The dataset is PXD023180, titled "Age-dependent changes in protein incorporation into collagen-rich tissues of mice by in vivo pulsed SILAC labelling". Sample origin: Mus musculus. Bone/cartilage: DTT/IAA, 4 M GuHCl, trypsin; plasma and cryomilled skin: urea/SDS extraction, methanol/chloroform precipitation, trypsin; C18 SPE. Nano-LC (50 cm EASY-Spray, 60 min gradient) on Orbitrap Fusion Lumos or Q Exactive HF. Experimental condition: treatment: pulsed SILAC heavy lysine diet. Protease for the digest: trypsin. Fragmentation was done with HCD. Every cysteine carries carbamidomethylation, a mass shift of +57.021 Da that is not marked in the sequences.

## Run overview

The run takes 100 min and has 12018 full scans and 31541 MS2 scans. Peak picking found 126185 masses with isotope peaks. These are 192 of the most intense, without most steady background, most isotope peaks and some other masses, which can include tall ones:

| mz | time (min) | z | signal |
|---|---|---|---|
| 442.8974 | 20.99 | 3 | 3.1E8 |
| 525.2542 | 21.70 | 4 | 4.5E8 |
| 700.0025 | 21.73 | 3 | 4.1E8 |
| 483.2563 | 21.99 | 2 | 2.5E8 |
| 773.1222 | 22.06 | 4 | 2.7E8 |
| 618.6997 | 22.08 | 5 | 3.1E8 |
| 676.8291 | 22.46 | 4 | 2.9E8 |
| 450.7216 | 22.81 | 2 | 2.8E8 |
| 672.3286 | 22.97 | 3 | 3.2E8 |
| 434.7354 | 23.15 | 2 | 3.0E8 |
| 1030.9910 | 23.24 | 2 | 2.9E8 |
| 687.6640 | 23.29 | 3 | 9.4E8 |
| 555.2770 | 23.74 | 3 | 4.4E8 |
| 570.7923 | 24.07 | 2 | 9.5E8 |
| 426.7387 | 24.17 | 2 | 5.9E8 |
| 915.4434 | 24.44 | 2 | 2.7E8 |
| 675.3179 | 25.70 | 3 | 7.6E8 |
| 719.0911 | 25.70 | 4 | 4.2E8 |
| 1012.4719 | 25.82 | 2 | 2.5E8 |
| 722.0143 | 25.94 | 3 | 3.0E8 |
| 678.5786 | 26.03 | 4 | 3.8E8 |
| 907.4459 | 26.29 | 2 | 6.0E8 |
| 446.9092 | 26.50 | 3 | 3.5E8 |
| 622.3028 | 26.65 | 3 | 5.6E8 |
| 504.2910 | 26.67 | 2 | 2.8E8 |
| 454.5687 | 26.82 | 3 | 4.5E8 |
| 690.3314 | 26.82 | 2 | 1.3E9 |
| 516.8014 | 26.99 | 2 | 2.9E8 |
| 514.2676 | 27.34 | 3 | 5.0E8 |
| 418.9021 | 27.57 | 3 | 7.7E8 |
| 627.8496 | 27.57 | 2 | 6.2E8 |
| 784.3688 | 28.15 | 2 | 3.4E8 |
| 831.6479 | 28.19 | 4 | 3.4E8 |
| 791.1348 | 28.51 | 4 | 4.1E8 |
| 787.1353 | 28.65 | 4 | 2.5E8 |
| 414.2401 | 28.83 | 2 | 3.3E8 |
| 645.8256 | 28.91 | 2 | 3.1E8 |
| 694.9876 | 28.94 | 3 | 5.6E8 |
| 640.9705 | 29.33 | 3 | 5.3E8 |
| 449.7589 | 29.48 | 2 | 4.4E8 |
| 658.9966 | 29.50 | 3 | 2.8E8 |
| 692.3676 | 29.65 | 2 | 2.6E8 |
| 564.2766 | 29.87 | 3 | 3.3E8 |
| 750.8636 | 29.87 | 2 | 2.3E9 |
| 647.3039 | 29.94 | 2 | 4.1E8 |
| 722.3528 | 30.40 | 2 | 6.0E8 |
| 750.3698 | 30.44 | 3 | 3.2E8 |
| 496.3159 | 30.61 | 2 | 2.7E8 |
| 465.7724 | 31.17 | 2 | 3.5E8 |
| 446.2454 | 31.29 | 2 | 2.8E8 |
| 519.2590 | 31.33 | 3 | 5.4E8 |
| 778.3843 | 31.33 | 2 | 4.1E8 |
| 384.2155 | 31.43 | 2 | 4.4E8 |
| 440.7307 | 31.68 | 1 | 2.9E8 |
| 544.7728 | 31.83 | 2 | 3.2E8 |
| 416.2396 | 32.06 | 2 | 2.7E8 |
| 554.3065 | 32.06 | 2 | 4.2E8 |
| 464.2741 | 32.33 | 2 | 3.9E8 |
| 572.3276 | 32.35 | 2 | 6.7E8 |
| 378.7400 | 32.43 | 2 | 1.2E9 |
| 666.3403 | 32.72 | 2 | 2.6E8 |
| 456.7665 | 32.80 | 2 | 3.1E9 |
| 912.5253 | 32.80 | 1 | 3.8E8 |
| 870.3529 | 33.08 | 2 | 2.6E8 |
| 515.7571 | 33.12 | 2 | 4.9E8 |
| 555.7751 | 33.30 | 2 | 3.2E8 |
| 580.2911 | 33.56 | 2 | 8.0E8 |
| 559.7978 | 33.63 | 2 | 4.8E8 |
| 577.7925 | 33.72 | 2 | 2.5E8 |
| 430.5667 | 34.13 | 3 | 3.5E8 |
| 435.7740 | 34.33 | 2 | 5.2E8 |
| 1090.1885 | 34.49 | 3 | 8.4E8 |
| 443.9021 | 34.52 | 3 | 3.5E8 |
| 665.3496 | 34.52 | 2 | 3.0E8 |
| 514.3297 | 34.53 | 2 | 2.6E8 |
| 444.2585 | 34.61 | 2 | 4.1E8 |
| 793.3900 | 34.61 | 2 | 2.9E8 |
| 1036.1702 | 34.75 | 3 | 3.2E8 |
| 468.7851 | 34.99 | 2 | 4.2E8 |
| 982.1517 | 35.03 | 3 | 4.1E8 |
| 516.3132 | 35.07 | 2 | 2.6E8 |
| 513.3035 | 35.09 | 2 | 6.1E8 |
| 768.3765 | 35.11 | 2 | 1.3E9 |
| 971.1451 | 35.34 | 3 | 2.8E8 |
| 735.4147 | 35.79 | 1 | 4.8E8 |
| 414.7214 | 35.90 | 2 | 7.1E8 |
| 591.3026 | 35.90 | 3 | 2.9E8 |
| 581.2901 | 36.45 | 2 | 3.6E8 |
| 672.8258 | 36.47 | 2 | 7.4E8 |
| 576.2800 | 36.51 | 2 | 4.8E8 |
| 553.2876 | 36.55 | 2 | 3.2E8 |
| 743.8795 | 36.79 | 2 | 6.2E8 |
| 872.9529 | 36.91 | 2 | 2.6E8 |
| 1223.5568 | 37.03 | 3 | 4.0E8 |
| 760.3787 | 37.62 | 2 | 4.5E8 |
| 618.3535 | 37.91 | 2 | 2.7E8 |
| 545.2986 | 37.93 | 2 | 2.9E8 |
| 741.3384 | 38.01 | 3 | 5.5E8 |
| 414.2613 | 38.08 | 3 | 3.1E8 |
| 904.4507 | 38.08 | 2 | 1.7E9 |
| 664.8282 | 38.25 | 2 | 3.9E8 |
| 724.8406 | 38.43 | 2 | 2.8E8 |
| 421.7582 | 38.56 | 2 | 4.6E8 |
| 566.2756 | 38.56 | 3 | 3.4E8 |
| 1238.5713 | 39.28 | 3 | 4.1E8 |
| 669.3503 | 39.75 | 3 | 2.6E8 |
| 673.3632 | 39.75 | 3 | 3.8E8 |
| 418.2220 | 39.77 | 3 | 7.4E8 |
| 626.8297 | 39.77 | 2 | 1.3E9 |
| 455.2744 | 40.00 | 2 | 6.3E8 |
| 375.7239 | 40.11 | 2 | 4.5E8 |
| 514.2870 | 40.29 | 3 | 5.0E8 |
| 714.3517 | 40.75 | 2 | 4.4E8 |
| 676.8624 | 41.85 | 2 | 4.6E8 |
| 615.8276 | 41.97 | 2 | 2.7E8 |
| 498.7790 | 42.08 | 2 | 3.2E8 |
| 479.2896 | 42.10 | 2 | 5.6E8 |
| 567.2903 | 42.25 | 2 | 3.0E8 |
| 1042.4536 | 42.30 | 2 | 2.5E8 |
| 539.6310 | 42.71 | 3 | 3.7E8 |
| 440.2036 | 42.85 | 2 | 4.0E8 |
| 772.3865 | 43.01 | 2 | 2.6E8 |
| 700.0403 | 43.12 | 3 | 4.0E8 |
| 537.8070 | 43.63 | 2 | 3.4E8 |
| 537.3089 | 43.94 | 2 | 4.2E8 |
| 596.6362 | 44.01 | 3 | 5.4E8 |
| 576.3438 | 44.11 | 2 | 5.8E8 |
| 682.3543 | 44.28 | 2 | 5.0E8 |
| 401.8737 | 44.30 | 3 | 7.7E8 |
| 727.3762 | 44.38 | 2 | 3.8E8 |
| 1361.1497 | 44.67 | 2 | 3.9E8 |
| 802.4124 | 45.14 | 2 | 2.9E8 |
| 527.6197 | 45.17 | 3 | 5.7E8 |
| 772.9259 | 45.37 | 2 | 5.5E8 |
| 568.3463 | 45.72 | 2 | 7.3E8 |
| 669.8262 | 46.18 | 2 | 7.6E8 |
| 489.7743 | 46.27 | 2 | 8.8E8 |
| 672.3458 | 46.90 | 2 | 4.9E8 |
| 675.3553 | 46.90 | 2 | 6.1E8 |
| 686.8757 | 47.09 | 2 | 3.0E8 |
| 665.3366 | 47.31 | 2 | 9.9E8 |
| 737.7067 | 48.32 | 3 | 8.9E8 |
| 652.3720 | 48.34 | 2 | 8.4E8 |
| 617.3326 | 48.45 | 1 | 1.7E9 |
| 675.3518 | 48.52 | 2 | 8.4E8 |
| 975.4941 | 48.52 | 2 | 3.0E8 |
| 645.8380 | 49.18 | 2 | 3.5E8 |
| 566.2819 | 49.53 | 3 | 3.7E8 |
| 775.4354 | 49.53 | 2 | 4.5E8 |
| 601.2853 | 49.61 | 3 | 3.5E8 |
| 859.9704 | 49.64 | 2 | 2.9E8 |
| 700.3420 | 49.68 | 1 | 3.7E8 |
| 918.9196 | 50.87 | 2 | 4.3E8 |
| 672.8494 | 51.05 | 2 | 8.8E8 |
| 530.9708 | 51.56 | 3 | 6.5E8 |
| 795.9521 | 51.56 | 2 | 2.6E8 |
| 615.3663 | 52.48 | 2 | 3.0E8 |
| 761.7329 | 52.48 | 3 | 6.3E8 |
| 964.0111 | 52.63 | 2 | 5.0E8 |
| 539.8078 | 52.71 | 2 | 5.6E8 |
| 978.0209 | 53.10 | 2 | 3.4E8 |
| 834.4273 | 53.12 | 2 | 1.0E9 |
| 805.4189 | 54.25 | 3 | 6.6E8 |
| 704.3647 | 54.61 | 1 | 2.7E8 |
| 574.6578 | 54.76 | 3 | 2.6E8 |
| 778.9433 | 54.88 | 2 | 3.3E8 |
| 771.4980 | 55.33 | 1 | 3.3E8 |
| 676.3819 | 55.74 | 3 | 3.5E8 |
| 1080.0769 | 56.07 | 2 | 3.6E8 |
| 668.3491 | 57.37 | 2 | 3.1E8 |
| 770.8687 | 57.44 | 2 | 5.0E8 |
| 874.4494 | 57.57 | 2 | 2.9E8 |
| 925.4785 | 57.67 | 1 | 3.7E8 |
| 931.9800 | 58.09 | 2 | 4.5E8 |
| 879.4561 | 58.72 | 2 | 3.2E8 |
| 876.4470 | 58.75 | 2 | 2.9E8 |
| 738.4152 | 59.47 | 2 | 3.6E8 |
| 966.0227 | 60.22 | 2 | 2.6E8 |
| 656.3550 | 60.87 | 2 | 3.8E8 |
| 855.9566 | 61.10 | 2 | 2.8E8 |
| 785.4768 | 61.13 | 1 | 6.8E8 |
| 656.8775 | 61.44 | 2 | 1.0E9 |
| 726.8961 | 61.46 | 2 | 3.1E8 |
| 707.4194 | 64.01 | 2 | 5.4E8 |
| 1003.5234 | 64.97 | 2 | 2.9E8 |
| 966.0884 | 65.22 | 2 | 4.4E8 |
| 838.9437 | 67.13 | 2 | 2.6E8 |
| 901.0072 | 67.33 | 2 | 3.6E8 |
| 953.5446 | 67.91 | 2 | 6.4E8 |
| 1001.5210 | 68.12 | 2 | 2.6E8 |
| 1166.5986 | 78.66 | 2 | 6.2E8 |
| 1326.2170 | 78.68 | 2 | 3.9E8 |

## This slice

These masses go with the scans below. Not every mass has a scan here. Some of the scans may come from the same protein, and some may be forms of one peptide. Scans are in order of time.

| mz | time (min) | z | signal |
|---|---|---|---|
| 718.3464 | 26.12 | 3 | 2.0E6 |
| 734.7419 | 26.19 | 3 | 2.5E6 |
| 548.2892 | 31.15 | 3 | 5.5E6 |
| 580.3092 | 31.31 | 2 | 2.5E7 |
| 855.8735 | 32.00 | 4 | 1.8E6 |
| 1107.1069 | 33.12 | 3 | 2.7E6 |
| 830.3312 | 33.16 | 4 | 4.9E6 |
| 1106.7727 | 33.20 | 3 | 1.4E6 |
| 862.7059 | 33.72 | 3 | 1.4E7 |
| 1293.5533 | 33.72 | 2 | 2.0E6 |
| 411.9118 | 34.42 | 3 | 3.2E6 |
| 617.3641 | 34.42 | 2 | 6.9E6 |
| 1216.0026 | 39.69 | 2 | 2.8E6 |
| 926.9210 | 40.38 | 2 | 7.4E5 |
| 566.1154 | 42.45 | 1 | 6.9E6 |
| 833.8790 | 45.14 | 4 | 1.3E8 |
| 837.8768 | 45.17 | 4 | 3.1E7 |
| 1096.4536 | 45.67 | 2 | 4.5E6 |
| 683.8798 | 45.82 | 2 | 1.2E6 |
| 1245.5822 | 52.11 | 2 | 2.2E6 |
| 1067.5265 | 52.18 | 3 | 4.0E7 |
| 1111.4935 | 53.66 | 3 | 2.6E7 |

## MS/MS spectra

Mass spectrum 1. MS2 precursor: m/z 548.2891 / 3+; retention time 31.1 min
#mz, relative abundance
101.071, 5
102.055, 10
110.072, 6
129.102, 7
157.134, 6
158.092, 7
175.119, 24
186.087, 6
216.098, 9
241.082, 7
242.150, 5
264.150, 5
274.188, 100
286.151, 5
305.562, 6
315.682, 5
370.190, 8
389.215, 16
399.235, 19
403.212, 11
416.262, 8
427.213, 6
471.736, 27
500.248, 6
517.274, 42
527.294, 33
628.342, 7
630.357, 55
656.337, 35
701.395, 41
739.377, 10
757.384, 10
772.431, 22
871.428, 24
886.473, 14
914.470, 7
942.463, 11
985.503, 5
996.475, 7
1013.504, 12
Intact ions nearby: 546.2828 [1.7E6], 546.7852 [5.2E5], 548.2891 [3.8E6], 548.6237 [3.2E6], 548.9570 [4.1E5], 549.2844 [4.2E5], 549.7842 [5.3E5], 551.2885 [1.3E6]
Labelled peaks:
m/z 101.071: imm(Q)
m/z 102.055: imm(E)
m/z 158.092: y1-NH3
m/z 175.119: y1
m/z 186.087: internal-NA
m/z 216.098: internal-TN
m/z 242.150: internal-LQ
m/z 264.150: b4^2
m/z 274.188: y2
m/z 286.151: b2
m/z 315.682: y5^2
m/z 370.190: b6-H2O^2
m/z 389.215: y3
m/z 399.235: b3
m/z 427.213: b7-H2O^2
m/z 471.736: b8^2
m/z 500.248: y4-NH3
m/z 517.274: y4
m/z 527.294: b4
m/z 628.342: a5
m/z 630.357: y5
m/z 656.337: b5
m/z 701.395: y6
m/z 739.377: b6-H2O
m/z 757.384: b6
m/z 772.431: y7
m/z 871.428: b7
m/z 886.473: y8
m/z 914.470: a8
m/z 942.463: b8
m/z 985.503: a9
m/z 996.475: b9-NH3
m/z 1013.504: b9
Proposed peptide: RELQETNAALQDVR (confidence 0.99)

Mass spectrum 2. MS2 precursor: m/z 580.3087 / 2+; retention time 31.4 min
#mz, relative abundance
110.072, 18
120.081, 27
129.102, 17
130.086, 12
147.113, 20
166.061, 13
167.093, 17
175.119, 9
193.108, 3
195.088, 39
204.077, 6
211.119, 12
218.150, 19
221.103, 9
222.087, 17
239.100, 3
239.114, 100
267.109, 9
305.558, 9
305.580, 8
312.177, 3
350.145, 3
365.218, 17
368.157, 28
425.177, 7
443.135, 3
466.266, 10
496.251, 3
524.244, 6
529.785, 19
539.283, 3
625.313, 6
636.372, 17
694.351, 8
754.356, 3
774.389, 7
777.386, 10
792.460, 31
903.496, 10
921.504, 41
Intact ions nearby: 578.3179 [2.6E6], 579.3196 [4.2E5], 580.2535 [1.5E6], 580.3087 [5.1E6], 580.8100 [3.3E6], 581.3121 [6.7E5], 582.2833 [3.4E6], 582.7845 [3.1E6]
Labelled peaks:
m/z 110.072: imm(H)
m/z 120.081: imm(F)
m/z 129.102: y1-H2O
m/z 130.086: y1-NH3
m/z 147.113: y1
m/z 211.119: a2
m/z 218.150: y2
m/z 221.103: b2-H2O
m/z 239.114: b2
m/z 267.109: internal-HE
m/z 350.145: b3-H2O
m/z 365.218: y3
m/z 368.157: b3
m/z 425.177: b4
m/z 466.266: y4
m/z 496.251: a5
m/z 524.244: b5
m/z 529.785: y10^2
m/z 636.372: y6
m/z 694.351: b7
m/z 777.386: b8-H2O
m/z 792.460: y8
m/z 903.496: y9-H2O
m/z 921.504: y9
Proposed peptide: THEGVGLTFAK (confidence 0.99)

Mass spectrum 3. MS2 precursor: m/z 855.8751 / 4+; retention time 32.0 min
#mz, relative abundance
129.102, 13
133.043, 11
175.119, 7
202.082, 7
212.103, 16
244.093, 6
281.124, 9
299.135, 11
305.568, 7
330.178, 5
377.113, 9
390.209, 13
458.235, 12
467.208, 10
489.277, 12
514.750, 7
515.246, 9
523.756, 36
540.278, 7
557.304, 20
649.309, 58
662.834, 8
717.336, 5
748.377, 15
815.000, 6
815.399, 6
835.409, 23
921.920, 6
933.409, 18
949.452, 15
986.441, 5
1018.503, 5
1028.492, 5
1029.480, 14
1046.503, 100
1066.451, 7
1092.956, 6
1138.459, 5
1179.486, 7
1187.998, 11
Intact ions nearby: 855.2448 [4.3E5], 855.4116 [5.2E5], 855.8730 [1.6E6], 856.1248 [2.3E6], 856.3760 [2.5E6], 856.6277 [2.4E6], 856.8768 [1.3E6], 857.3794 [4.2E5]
Labelled peaks:
m/z 133.043: imm(C(cam))
m/z 175.119: y1
m/z 202.082: b2
m/z 212.103: internal-PN
m/z 244.093: internal-NE
m/z 281.124: internal-PNS-H2O
m/z 299.135: internal-PNS
m/z 330.178: b3
m/z 377.113: internal-CTD
m/z 390.209: y3
m/z 458.235: b4
m/z 467.208: b8^2
m/z 489.277: y4
m/z 514.750: b9-H2O^2
m/z 515.246: b9-H2O^2 M+1
m/z 523.756: b9^2
m/z 540.278: b5-NH3
m/z 557.304: b5
m/z 649.309: y5
m/z 717.336: b6
m/z 748.377: y6
m/z 835.409: y7
m/z 921.920: y16^2
m/z 933.409: b8
m/z 949.452: y8
m/z 986.441: y17^2
m/z 1028.492: b9-H2O
m/z 1066.451: y18^2
m/z 1138.459: b19^2
m/z 1179.486: b20-NH3^2
m/z 1187.998: b20^2
Proposed peptide: SNKQVCTDINECETGQHNCVPNSVCVNTR (confidence 0.99)

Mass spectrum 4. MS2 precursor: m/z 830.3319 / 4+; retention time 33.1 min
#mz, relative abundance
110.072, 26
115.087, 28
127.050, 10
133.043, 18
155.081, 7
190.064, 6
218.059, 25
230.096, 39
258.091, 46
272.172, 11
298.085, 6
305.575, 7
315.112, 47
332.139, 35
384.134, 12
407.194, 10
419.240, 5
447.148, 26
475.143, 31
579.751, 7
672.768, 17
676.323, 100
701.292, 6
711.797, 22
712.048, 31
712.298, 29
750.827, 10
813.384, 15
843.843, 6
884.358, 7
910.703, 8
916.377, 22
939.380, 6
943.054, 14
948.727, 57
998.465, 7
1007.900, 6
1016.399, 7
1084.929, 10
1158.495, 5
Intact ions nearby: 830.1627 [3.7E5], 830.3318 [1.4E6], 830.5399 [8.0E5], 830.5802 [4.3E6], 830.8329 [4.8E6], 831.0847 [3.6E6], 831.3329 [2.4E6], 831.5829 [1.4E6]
Labelled peaks:
m/z 110.072: imm(H)
m/z 133.043: a1
m/z 155.081: internal-GP
m/z 190.064: a2
m/z 218.059: b2
m/z 230.096: internal-PC-CO
m/z 258.091: internal-PC
m/z 272.172: y2
m/z 315.112: b3
m/z 407.194: y6^2
m/z 419.240: y3
m/z 447.148: a4
m/z 475.143: b4
m/z 579.751: y9^2
m/z 676.323: y5
m/z 701.292: y11^2
m/z 750.827: y12^2
m/z 813.384: y6
m/z 916.377: y24^3
m/z 948.727: y25^3
m/z 998.465: y8
m/z 1016.399: b19^2
m/z 1158.495: y9
Proposed peptide: CGPCPPGYTGNGSHCTDVNECNAHPCFPR (confidence 0.90)

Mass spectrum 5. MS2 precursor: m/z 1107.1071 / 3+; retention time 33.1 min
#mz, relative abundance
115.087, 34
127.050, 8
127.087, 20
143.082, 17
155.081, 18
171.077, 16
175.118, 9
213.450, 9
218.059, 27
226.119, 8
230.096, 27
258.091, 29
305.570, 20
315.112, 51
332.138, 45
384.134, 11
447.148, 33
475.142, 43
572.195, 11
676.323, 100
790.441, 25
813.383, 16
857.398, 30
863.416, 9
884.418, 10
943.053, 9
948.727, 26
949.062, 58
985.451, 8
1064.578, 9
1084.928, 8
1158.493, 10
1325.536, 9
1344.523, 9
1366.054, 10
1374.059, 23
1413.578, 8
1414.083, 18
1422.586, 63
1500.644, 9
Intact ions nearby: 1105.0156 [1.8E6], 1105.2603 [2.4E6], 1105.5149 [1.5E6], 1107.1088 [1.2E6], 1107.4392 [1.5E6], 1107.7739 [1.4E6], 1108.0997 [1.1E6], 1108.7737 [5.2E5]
Labelled peaks:
m/z 127.087: internal-GP-CO
m/z 155.081: internal-GP
m/z 175.118: y1
m/z 218.059: b2
m/z 230.096: internal-PC-CO
m/z 258.091: internal-PC
m/z 315.112: b3
m/z 447.148: a4
m/z 475.142: b4
m/z 572.195: b5
m/z 676.323: y5
m/z 813.383: y6
m/z 884.418: y7
m/z 1158.493: y9
m/z 1325.536: y23^2
m/z 1374.059: y24^2
m/z 1413.578: y25-H2O^2
m/z 1414.083: y25-NH3^2
m/z 1422.586: y25^2
m/z 1500.644: y12
Proposed peptide: CGPCPPGYTGNGSHCTDVNECNAHPCFPR selected as M+1 (confidence 0.90)

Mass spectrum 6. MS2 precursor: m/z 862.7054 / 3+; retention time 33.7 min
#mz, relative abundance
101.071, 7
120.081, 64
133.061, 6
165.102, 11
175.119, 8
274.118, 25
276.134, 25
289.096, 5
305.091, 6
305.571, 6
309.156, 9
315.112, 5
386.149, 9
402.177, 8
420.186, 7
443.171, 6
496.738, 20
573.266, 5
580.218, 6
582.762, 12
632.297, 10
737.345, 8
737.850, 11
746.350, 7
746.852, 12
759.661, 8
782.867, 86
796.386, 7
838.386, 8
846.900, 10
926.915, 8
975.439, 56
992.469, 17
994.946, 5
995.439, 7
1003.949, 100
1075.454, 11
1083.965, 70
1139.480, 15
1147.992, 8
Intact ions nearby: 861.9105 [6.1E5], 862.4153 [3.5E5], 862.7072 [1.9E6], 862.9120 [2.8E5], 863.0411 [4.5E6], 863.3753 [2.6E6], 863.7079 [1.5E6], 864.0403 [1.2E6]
Labelled peaks:
m/z 101.071: imm(Q)
m/z 120.081: imm(F)
m/z 175.119: y1
m/z 274.118: b3-H2O
m/z 276.134: internal-FQ
m/z 289.096: internal-QC
m/z 305.091: internal-SGC
m/z 315.112: internal-CGP
m/z 386.149: internal-PCQ
m/z 402.177: b4-H2O
m/z 420.186: b4
m/z 443.171: internal-QCGP
m/z 496.738: y8^2
m/z 573.266: internal-PGFVGD
m/z 580.218: b5
m/z 582.762: y10^2
m/z 632.297: y11^2
m/z 782.867: y14^2
m/z 838.386: y15-NH3^2
m/z 846.900: y15^2
m/z 926.915: y16^2
m/z 975.439: y17^2
m/z 992.469: y8
m/z 994.946: y18-H2O^2
m/z 995.439: y18-NH3^2
m/z 1003.949: y18^2
m/z 1075.454: y19-NH3^2
m/z 1083.965: y19^2
m/z 1139.480: y20-NH3^2
m/z 1147.992: y20^2
Proposed peptide: GSFQCGPCQPGFVGDQTSGCQRR (confidence 0.99)

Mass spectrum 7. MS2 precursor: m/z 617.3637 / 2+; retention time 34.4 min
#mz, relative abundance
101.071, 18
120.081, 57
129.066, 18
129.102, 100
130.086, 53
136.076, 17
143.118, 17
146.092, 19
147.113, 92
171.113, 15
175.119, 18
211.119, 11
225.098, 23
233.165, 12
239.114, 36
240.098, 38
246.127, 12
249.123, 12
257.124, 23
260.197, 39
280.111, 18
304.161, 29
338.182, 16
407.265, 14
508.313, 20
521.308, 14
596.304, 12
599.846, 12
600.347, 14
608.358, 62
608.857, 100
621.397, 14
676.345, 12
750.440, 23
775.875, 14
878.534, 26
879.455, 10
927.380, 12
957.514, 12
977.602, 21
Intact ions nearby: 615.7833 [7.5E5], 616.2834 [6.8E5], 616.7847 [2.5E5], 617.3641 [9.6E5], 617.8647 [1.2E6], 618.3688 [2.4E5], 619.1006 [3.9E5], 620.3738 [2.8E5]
Labelled peaks:
m/z 101.071: a1
m/z 120.081: imm(F)
m/z 129.102: y1-H2O
m/z 130.086: y1-NH3
m/z 147.113: y1
m/z 239.114: b2-H2O
m/z 240.098: b2-NH3
m/z 249.123: internal-TF
m/z 257.124: b2
m/z 260.197: y2
m/z 338.182: b3-H2O
m/z 407.265: y3
m/z 508.313: y4
m/z 596.304: b5-NH3
m/z 608.358: precursor-H2O^2
m/z 608.857: precursor-NH3^2
m/z 621.397: y5
m/z 750.440: y6
m/z 878.534: y7
m/z 977.602: y8
Proposed peptide: QQVKEITFLK (confidence 0.99)

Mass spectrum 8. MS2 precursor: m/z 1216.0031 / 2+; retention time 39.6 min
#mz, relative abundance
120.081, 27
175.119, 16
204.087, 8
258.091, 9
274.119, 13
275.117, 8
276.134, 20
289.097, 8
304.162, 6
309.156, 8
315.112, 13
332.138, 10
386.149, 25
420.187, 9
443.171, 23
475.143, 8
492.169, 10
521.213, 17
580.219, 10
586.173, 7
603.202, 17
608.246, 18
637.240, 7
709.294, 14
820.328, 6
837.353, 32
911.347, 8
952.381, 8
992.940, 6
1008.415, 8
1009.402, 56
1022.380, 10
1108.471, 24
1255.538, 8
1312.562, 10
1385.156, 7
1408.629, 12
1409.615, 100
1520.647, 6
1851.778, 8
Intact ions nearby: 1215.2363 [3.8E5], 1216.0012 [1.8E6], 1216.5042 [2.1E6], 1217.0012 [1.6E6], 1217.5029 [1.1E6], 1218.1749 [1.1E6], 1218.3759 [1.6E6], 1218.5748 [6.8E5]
Compared with scan 6, the neutral mass is about 155.10 Da lighter. Recurring here: scan 6's b4, b5 and y1. Moved by the same mass: that scan's y8 to 837.353 (y7 here).
Labelled peaks:
m/z 120.081: imm(F)
m/z 175.119: y1
m/z 258.091: internal-PC
m/z 274.119: b3-H2O
m/z 276.134: internal-FQ
m/z 289.097: internal-QC
m/z 304.162: y2
m/z 315.112: internal-CGP
m/z 386.149: internal-PCQ
m/z 420.187: b4
m/z 443.171: internal-QCGP
m/z 475.143: internal-CGPC
m/z 521.213: y4
m/z 580.219: b5
m/z 608.246: y5
m/z 637.240: b6
m/z 709.294: y6
m/z 820.328: y7-NH3
m/z 837.353: y7
m/z 952.381: y8
m/z 1009.402: y9
m/z 1022.380: b9
m/z 1108.471: y10
m/z 1255.538: y11
m/z 1312.562: y12
m/z 1409.615: y13
m/z 1520.647: y14-NH3
m/z 1851.778: y17
Proposed peptide: GSFQCGPCQPGFVGDQTSGCQ[+0.9840]R (confidence 0.90)

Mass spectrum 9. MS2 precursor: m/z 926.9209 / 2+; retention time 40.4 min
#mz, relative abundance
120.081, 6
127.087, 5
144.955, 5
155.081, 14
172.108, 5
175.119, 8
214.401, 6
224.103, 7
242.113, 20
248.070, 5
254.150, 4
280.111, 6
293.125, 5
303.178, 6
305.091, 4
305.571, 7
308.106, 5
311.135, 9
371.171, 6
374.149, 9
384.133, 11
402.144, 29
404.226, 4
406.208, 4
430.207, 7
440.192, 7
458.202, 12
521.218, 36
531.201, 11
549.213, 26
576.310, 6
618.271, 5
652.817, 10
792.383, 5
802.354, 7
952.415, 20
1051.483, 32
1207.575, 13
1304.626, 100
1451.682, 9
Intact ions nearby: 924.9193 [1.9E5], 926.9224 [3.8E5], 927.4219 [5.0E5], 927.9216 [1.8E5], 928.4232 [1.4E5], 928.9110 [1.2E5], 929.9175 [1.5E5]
Labelled peaks:
m/z 120.081: imm(F)
m/z 127.087: a2
m/z 155.081: b2
m/z 175.119: y1
m/z 224.103: b3-H2O
m/z 242.113: b3
m/z 248.070: internal-SC
m/z 254.150: internal-PGV
m/z 280.111: internal-CF-CO
m/z 303.178: y3
m/z 305.091: internal-GSC
m/z 308.106: internal-CF
m/z 374.149: a4
m/z 384.133: b4-H2O
m/z 402.144: b4
m/z 404.226: y4
m/z 521.218: a5
m/z 531.201: b5-H2O
m/z 549.213: b5
m/z 576.310: y6
m/z 652.817: y13^2
m/z 792.383: y8
m/z 802.354: b8
m/z 952.415: y9
m/z 1051.483: y10
m/z 1207.575: y12
m/z 1304.626: y13
m/z 1451.682: y14
Proposed peptide: PGSCFPGVVCSETATGAR (confidence 0.99)

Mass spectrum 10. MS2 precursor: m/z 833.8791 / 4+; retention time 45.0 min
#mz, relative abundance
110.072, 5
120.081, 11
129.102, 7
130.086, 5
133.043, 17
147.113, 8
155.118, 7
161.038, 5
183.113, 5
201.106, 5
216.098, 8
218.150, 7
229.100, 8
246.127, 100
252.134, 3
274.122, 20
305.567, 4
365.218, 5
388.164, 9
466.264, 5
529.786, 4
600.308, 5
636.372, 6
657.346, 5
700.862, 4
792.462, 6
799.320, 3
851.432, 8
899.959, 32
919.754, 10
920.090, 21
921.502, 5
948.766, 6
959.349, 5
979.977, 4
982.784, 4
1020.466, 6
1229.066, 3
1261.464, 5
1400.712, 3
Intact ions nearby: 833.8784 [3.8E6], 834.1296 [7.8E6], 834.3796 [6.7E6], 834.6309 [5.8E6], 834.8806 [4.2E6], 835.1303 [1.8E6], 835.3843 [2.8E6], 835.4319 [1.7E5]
Relative to scan 2, this peptide measures about 2172.88 Da heavier. Shared peaks include that scan's y1, y2, y3, y4, y6, y8, y9 and y10^2.
Labelled peaks:
m/z 110.072: imm(H)
m/z 120.081: imm(F)
m/z 129.102: y1-H2O
m/z 130.086: y1-NH3
m/z 133.043: a1
m/z 147.113: y1
m/z 183.113: y3^2
m/z 216.098: internal-NT
m/z 218.150: y2
m/z 246.127: a2
m/z 252.134: internal-PPG
m/z 274.122: b2
m/z 365.218: y3
m/z 388.164: b3
m/z 466.264: y4
m/z 529.786: y10^2
m/z 600.308: y18^3
m/z 636.372: y6
m/z 657.346: y13^2
m/z 700.862: y14^2
m/z 792.462: y8
m/z 851.432: y17^2
m/z 899.959: y18^2
m/z 919.754: y26^3
m/z 920.090: y26^3 M+1
m/z 921.502: y9
m/z 948.766: y27^3
m/z 979.977: y19^2
m/z 1020.466: y29^3
m/z 1400.712: y14
Proposed peptide: CINTSPGFHCEACPPGFSGPTHEGVGLTFAK (confidence 0.99)

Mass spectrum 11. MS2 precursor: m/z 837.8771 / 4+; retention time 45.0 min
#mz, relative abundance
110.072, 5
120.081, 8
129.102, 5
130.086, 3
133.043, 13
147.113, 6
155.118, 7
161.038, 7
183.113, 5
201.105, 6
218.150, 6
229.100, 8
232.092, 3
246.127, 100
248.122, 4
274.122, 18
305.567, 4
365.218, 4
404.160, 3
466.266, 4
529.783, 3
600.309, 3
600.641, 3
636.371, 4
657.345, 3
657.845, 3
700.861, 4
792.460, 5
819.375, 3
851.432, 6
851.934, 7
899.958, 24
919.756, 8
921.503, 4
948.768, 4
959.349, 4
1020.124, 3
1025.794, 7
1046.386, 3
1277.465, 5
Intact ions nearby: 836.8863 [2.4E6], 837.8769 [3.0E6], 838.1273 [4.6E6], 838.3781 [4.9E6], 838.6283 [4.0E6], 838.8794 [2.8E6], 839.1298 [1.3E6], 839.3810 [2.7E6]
Labelled peaks: none made
Proposed peptide: unidentified

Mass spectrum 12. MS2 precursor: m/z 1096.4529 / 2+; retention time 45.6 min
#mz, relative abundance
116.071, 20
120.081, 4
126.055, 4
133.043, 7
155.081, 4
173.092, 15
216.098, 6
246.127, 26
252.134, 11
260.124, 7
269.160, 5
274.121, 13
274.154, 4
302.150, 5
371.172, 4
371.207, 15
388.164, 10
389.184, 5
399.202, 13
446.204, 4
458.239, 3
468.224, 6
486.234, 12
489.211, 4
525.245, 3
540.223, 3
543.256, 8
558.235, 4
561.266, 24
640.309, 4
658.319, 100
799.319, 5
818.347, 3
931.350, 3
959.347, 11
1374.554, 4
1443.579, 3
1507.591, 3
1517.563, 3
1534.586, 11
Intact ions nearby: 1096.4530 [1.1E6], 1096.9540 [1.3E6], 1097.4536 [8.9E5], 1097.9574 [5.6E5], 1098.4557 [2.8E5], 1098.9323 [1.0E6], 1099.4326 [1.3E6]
Compared with scan 10, the neutral mass is about 1140.60 Da lighter. Shared peaks include scan 10's b2 and b3. Moved by the same mass: that scan's y14 to 260.124 (y3 here).
Labelled peaks:
m/z 116.071: y1
m/z 120.081: imm(F)
m/z 133.043: a1
m/z 155.081: y2-H2O
m/z 173.092: y2
m/z 216.098: internal-NT
m/z 246.127: a2
m/z 252.134: internal-PPG
m/z 260.124: y3
m/z 274.121: b2
m/z 302.150: internal-PGF
m/z 388.164: b3
m/z 389.184: y4-H2O
m/z 399.202: internal-PPGF
m/z 446.204: y5-H2O
m/z 486.234: internal-PPGFS
m/z 489.211: b4
m/z 543.256: y6-H2O
m/z 558.235: b5-H2O
m/z 561.266: y6
m/z 640.309: y7-H2O
m/z 658.319: y7
m/z 818.347: y8
m/z 1374.554: b12
m/z 1517.563: b13-NH3
m/z 1534.586: b13
Proposed peptide: CINTSPGFHCEACPPGFSGP (confidence 0.90)

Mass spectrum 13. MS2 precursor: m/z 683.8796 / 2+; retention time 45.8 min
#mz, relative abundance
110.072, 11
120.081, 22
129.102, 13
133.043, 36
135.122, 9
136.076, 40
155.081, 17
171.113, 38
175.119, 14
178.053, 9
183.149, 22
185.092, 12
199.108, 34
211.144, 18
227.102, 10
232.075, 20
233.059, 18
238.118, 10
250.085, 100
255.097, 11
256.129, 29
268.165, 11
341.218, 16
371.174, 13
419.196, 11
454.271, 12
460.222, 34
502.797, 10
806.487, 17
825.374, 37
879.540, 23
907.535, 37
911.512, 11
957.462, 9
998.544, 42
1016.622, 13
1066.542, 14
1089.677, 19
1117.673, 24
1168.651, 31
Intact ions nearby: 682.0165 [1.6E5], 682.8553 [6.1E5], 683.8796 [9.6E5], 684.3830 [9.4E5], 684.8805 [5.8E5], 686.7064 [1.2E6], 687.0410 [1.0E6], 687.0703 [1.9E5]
Labelled peaks:
m/z 133.043: imm(C(cam))
m/z 155.081: internal-PG
m/z 171.113: a2
m/z 183.149: internal-PL-CO
m/z 199.108: b2
m/z 211.144: internal-PL
m/z 232.075: y2-H2O
m/z 238.118: b3-H2O
m/z 250.085: y2
m/z 256.129: b3
m/z 268.165: internal-PGL
m/z 371.174: internal-PLC
m/z 454.271: b9^2
m/z 460.222: y4
m/z 502.797: b10^2
m/z 879.540: a9
m/z 907.535: b9
m/z 911.512: y8
m/z 998.544: y9
m/z 1089.677: a11
m/z 1117.673: b11
m/z 1168.651: y11
Proposed peptide: TPGLSVRPVPLCA (confidence 0.99)

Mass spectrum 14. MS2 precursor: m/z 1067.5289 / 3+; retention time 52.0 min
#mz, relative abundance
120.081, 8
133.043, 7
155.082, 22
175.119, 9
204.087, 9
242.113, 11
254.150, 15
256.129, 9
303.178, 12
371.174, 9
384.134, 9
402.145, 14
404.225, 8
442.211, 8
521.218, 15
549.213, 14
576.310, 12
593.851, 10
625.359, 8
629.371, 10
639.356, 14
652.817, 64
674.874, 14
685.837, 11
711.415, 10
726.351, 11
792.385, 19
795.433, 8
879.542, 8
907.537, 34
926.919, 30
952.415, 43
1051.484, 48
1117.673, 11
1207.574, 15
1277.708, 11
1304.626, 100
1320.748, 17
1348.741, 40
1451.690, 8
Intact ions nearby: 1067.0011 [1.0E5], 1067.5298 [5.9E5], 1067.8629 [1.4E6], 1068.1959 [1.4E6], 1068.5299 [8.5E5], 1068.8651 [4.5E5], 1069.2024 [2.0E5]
Compared with scan 9, this peptide measures about 1347.74 Da heavier. Recurring here: that scan's y6, y8, y9, y10, y12, y13, y13^2 and y14.
Labelled peaks:
m/z 120.081: imm(F)
m/z 133.043: imm(C(cam))
m/z 155.082: internal-PG
m/z 175.119: y1
m/z 242.113: internal-PGS
m/z 254.150: internal-PGV
m/z 256.129: b3
m/z 303.178: y3
m/z 371.174: internal-PLC
m/z 402.145: internal-PGSC
m/z 404.225: y4
m/z 442.211: internal-PLCA
m/z 549.213: internal-PGSCF
m/z 576.310: y6
m/z 639.356: b12^2
m/z 652.817: y13^2
m/z 674.874: b13^2
m/z 711.415: b7
m/z 726.351: y14^2
m/z 792.385: y8
m/z 795.433: b16^2
m/z 879.542: a9
m/z 907.537: b9
m/z 926.919: y18^2
m/z 952.415: y9
m/z 1051.484: y10
m/z 1117.673: b11
m/z 1207.574: y12
m/z 1277.708: b12
m/z 1304.626: y13
m/z 1320.748: a13
m/z 1348.741: b13
m/z 1451.690: y14
Proposed peptide: TPGLSVRPVPLCAPGSCFPGVVCSETATGAR (confidence 0.99)

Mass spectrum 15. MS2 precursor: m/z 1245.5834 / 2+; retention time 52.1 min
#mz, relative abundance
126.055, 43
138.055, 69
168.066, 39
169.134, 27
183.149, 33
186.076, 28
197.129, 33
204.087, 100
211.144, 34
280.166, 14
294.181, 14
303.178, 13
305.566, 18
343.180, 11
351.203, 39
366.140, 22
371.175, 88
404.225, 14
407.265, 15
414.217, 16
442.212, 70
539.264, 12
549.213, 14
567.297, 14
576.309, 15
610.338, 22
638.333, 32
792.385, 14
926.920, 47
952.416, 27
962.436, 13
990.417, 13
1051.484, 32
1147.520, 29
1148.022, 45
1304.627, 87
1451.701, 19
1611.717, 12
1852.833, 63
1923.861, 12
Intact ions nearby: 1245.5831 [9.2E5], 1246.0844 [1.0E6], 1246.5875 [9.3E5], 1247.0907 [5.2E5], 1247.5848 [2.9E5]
Compared with scan 9, the neutral mass is about 637.32 Da heavier. Recurring here: that scan's y3, y4, y6, y9, y10, y13 and y14.
Labelled peaks:
m/z 169.134: a2
m/z 183.149: internal-PL-CO
m/z 197.129: b2
m/z 211.144: internal-PL
m/z 294.181: b3
m/z 303.178: y3
m/z 371.175: internal-PLC
m/z 404.225: y4
m/z 407.265: b4
m/z 442.212: internal-PLCA
m/z 539.264: internal-PLCAP
m/z 549.213: internal-PGSCF
m/z 567.297: b5
m/z 576.309: y6
m/z 610.338: a6
m/z 638.333: b6
m/z 926.920: y18^2
m/z 952.416: y9
m/z 962.436: y19^2
m/z 1051.484: y10
m/z 1147.520: y22^2
m/z 1148.022: y22^2 M+1
m/z 1304.627: y13
m/z 1451.701: y14
m/z 1611.717: y15
m/z 1852.833: y18
m/z 1923.861: y19
Proposed peptide: PVPLCAPGSCFPGVVCSETATGAR (confidence 0.99)

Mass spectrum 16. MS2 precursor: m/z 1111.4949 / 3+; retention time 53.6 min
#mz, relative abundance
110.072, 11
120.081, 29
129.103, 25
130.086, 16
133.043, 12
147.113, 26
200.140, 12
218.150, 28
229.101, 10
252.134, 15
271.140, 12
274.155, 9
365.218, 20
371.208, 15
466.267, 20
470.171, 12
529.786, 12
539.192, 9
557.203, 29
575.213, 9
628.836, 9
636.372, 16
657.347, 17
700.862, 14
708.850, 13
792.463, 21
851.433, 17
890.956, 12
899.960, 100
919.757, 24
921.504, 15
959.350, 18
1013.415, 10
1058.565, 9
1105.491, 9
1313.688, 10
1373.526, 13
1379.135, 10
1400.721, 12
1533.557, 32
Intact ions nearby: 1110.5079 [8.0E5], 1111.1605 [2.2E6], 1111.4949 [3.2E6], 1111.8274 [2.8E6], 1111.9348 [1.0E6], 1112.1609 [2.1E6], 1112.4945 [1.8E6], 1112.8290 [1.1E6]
The same neutral mass as scan 10, in a different charge state, but 9 min later. Recurring here: scan 10's y8, y9, y10^2, y13^2, y14, y14^2, y17^2 and y18^2.
Labelled peaks:
m/z 110.072: imm(H)
m/z 120.081: imm(F)
m/z 129.103: y1-H2O
m/z 130.086: y1-NH3
m/z 133.043: a1
m/z 147.113: y1
m/z 200.140: y2-H2O
m/z 218.150: y2
m/z 252.134: internal-PPG
m/z 365.218: y3
m/z 466.267: y4
m/z 529.786: y10^2
m/z 628.836: y12^2
m/z 636.372: y6
m/z 657.347: y13^2
m/z 700.862: y14^2
m/z 792.463: y8
m/z 851.433: y17^2
m/z 890.956: y18-H2O^2
m/z 899.960: y18^2
m/z 921.504: y9
m/z 1058.565: y10
m/z 1105.491: precursor-H2O^3
m/z 1313.688: y13
m/z 1379.135: y26^2
m/z 1400.721: y14
Proposed peptide: CINTSPGFHCEACPPGFSGPTHEGVGLTFAK (confidence 0.90)

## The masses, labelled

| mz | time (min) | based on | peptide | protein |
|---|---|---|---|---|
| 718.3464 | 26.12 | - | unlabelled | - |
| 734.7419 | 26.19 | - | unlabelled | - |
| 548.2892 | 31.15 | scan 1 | RELQETNAALQDVR | Comp |
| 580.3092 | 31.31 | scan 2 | THEGVGLTFAK | Comp |
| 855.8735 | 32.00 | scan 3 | SNKQVCTDINECETGQHNCVPNSVCVNTR | Comp |
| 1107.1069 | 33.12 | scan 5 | CGPCPPGYTGNGSHCTDVNECNAHPCFPR selected as M+1 | Comp |
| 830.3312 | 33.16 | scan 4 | CGPCPPGYTGNGSHCTDVNECNAHPCFPR | Comp |
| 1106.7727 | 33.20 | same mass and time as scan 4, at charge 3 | CGPCPPGYTGNGSHCTDVNECNAHPCFPR | Comp |
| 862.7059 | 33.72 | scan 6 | GSFQCGPCQPGFVGDQTSGCQRR | Comp |
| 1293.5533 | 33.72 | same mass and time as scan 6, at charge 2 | GSFQCGPCQPGFVGDQTSGCQRR | Comp |
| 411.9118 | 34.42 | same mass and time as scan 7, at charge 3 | QQVKEITFLK | Comp |
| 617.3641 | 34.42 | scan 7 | QQVKEITFLK | Comp |
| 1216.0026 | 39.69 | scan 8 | GSFQCGPCQPGFVGDQTSGCQ[+0.9840]R | Comp |
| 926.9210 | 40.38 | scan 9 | PGSCFPGVVCSETATGAR | Comp |
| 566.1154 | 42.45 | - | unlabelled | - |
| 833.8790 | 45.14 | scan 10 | CINTSPGFHCEACPPGFSGPTHEGVGLTFAK | Comp |
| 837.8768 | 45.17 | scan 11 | unlabelled | - |
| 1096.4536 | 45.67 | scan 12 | CINTSPGFHCEACPPGFSGP | Comp |
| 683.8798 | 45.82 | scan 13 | TPGLSVRPVPLCA | Comp |
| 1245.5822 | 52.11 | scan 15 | PVPLCAPGSCFPGVVCSETATGAR | Comp |
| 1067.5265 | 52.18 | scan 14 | TPGLSVRPVPLCAPGSCFPGVVCSETATGAR | Comp |
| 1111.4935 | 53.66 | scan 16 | CINTSPGFHCEACPPGFSGPTHEGVGLTFAK | Comp |

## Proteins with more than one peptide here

- Scans 1, 2, 3, 4, 5, 6, 7, 8, 9, 10, 12, 13, 14, 15 and 16: 13 peptides of Cartilage oligomeric matrix protein (Comp, Q9R0G6). These scans cover residues 35-48, 53-62, 78-137 and 140-222 of its 755 residues.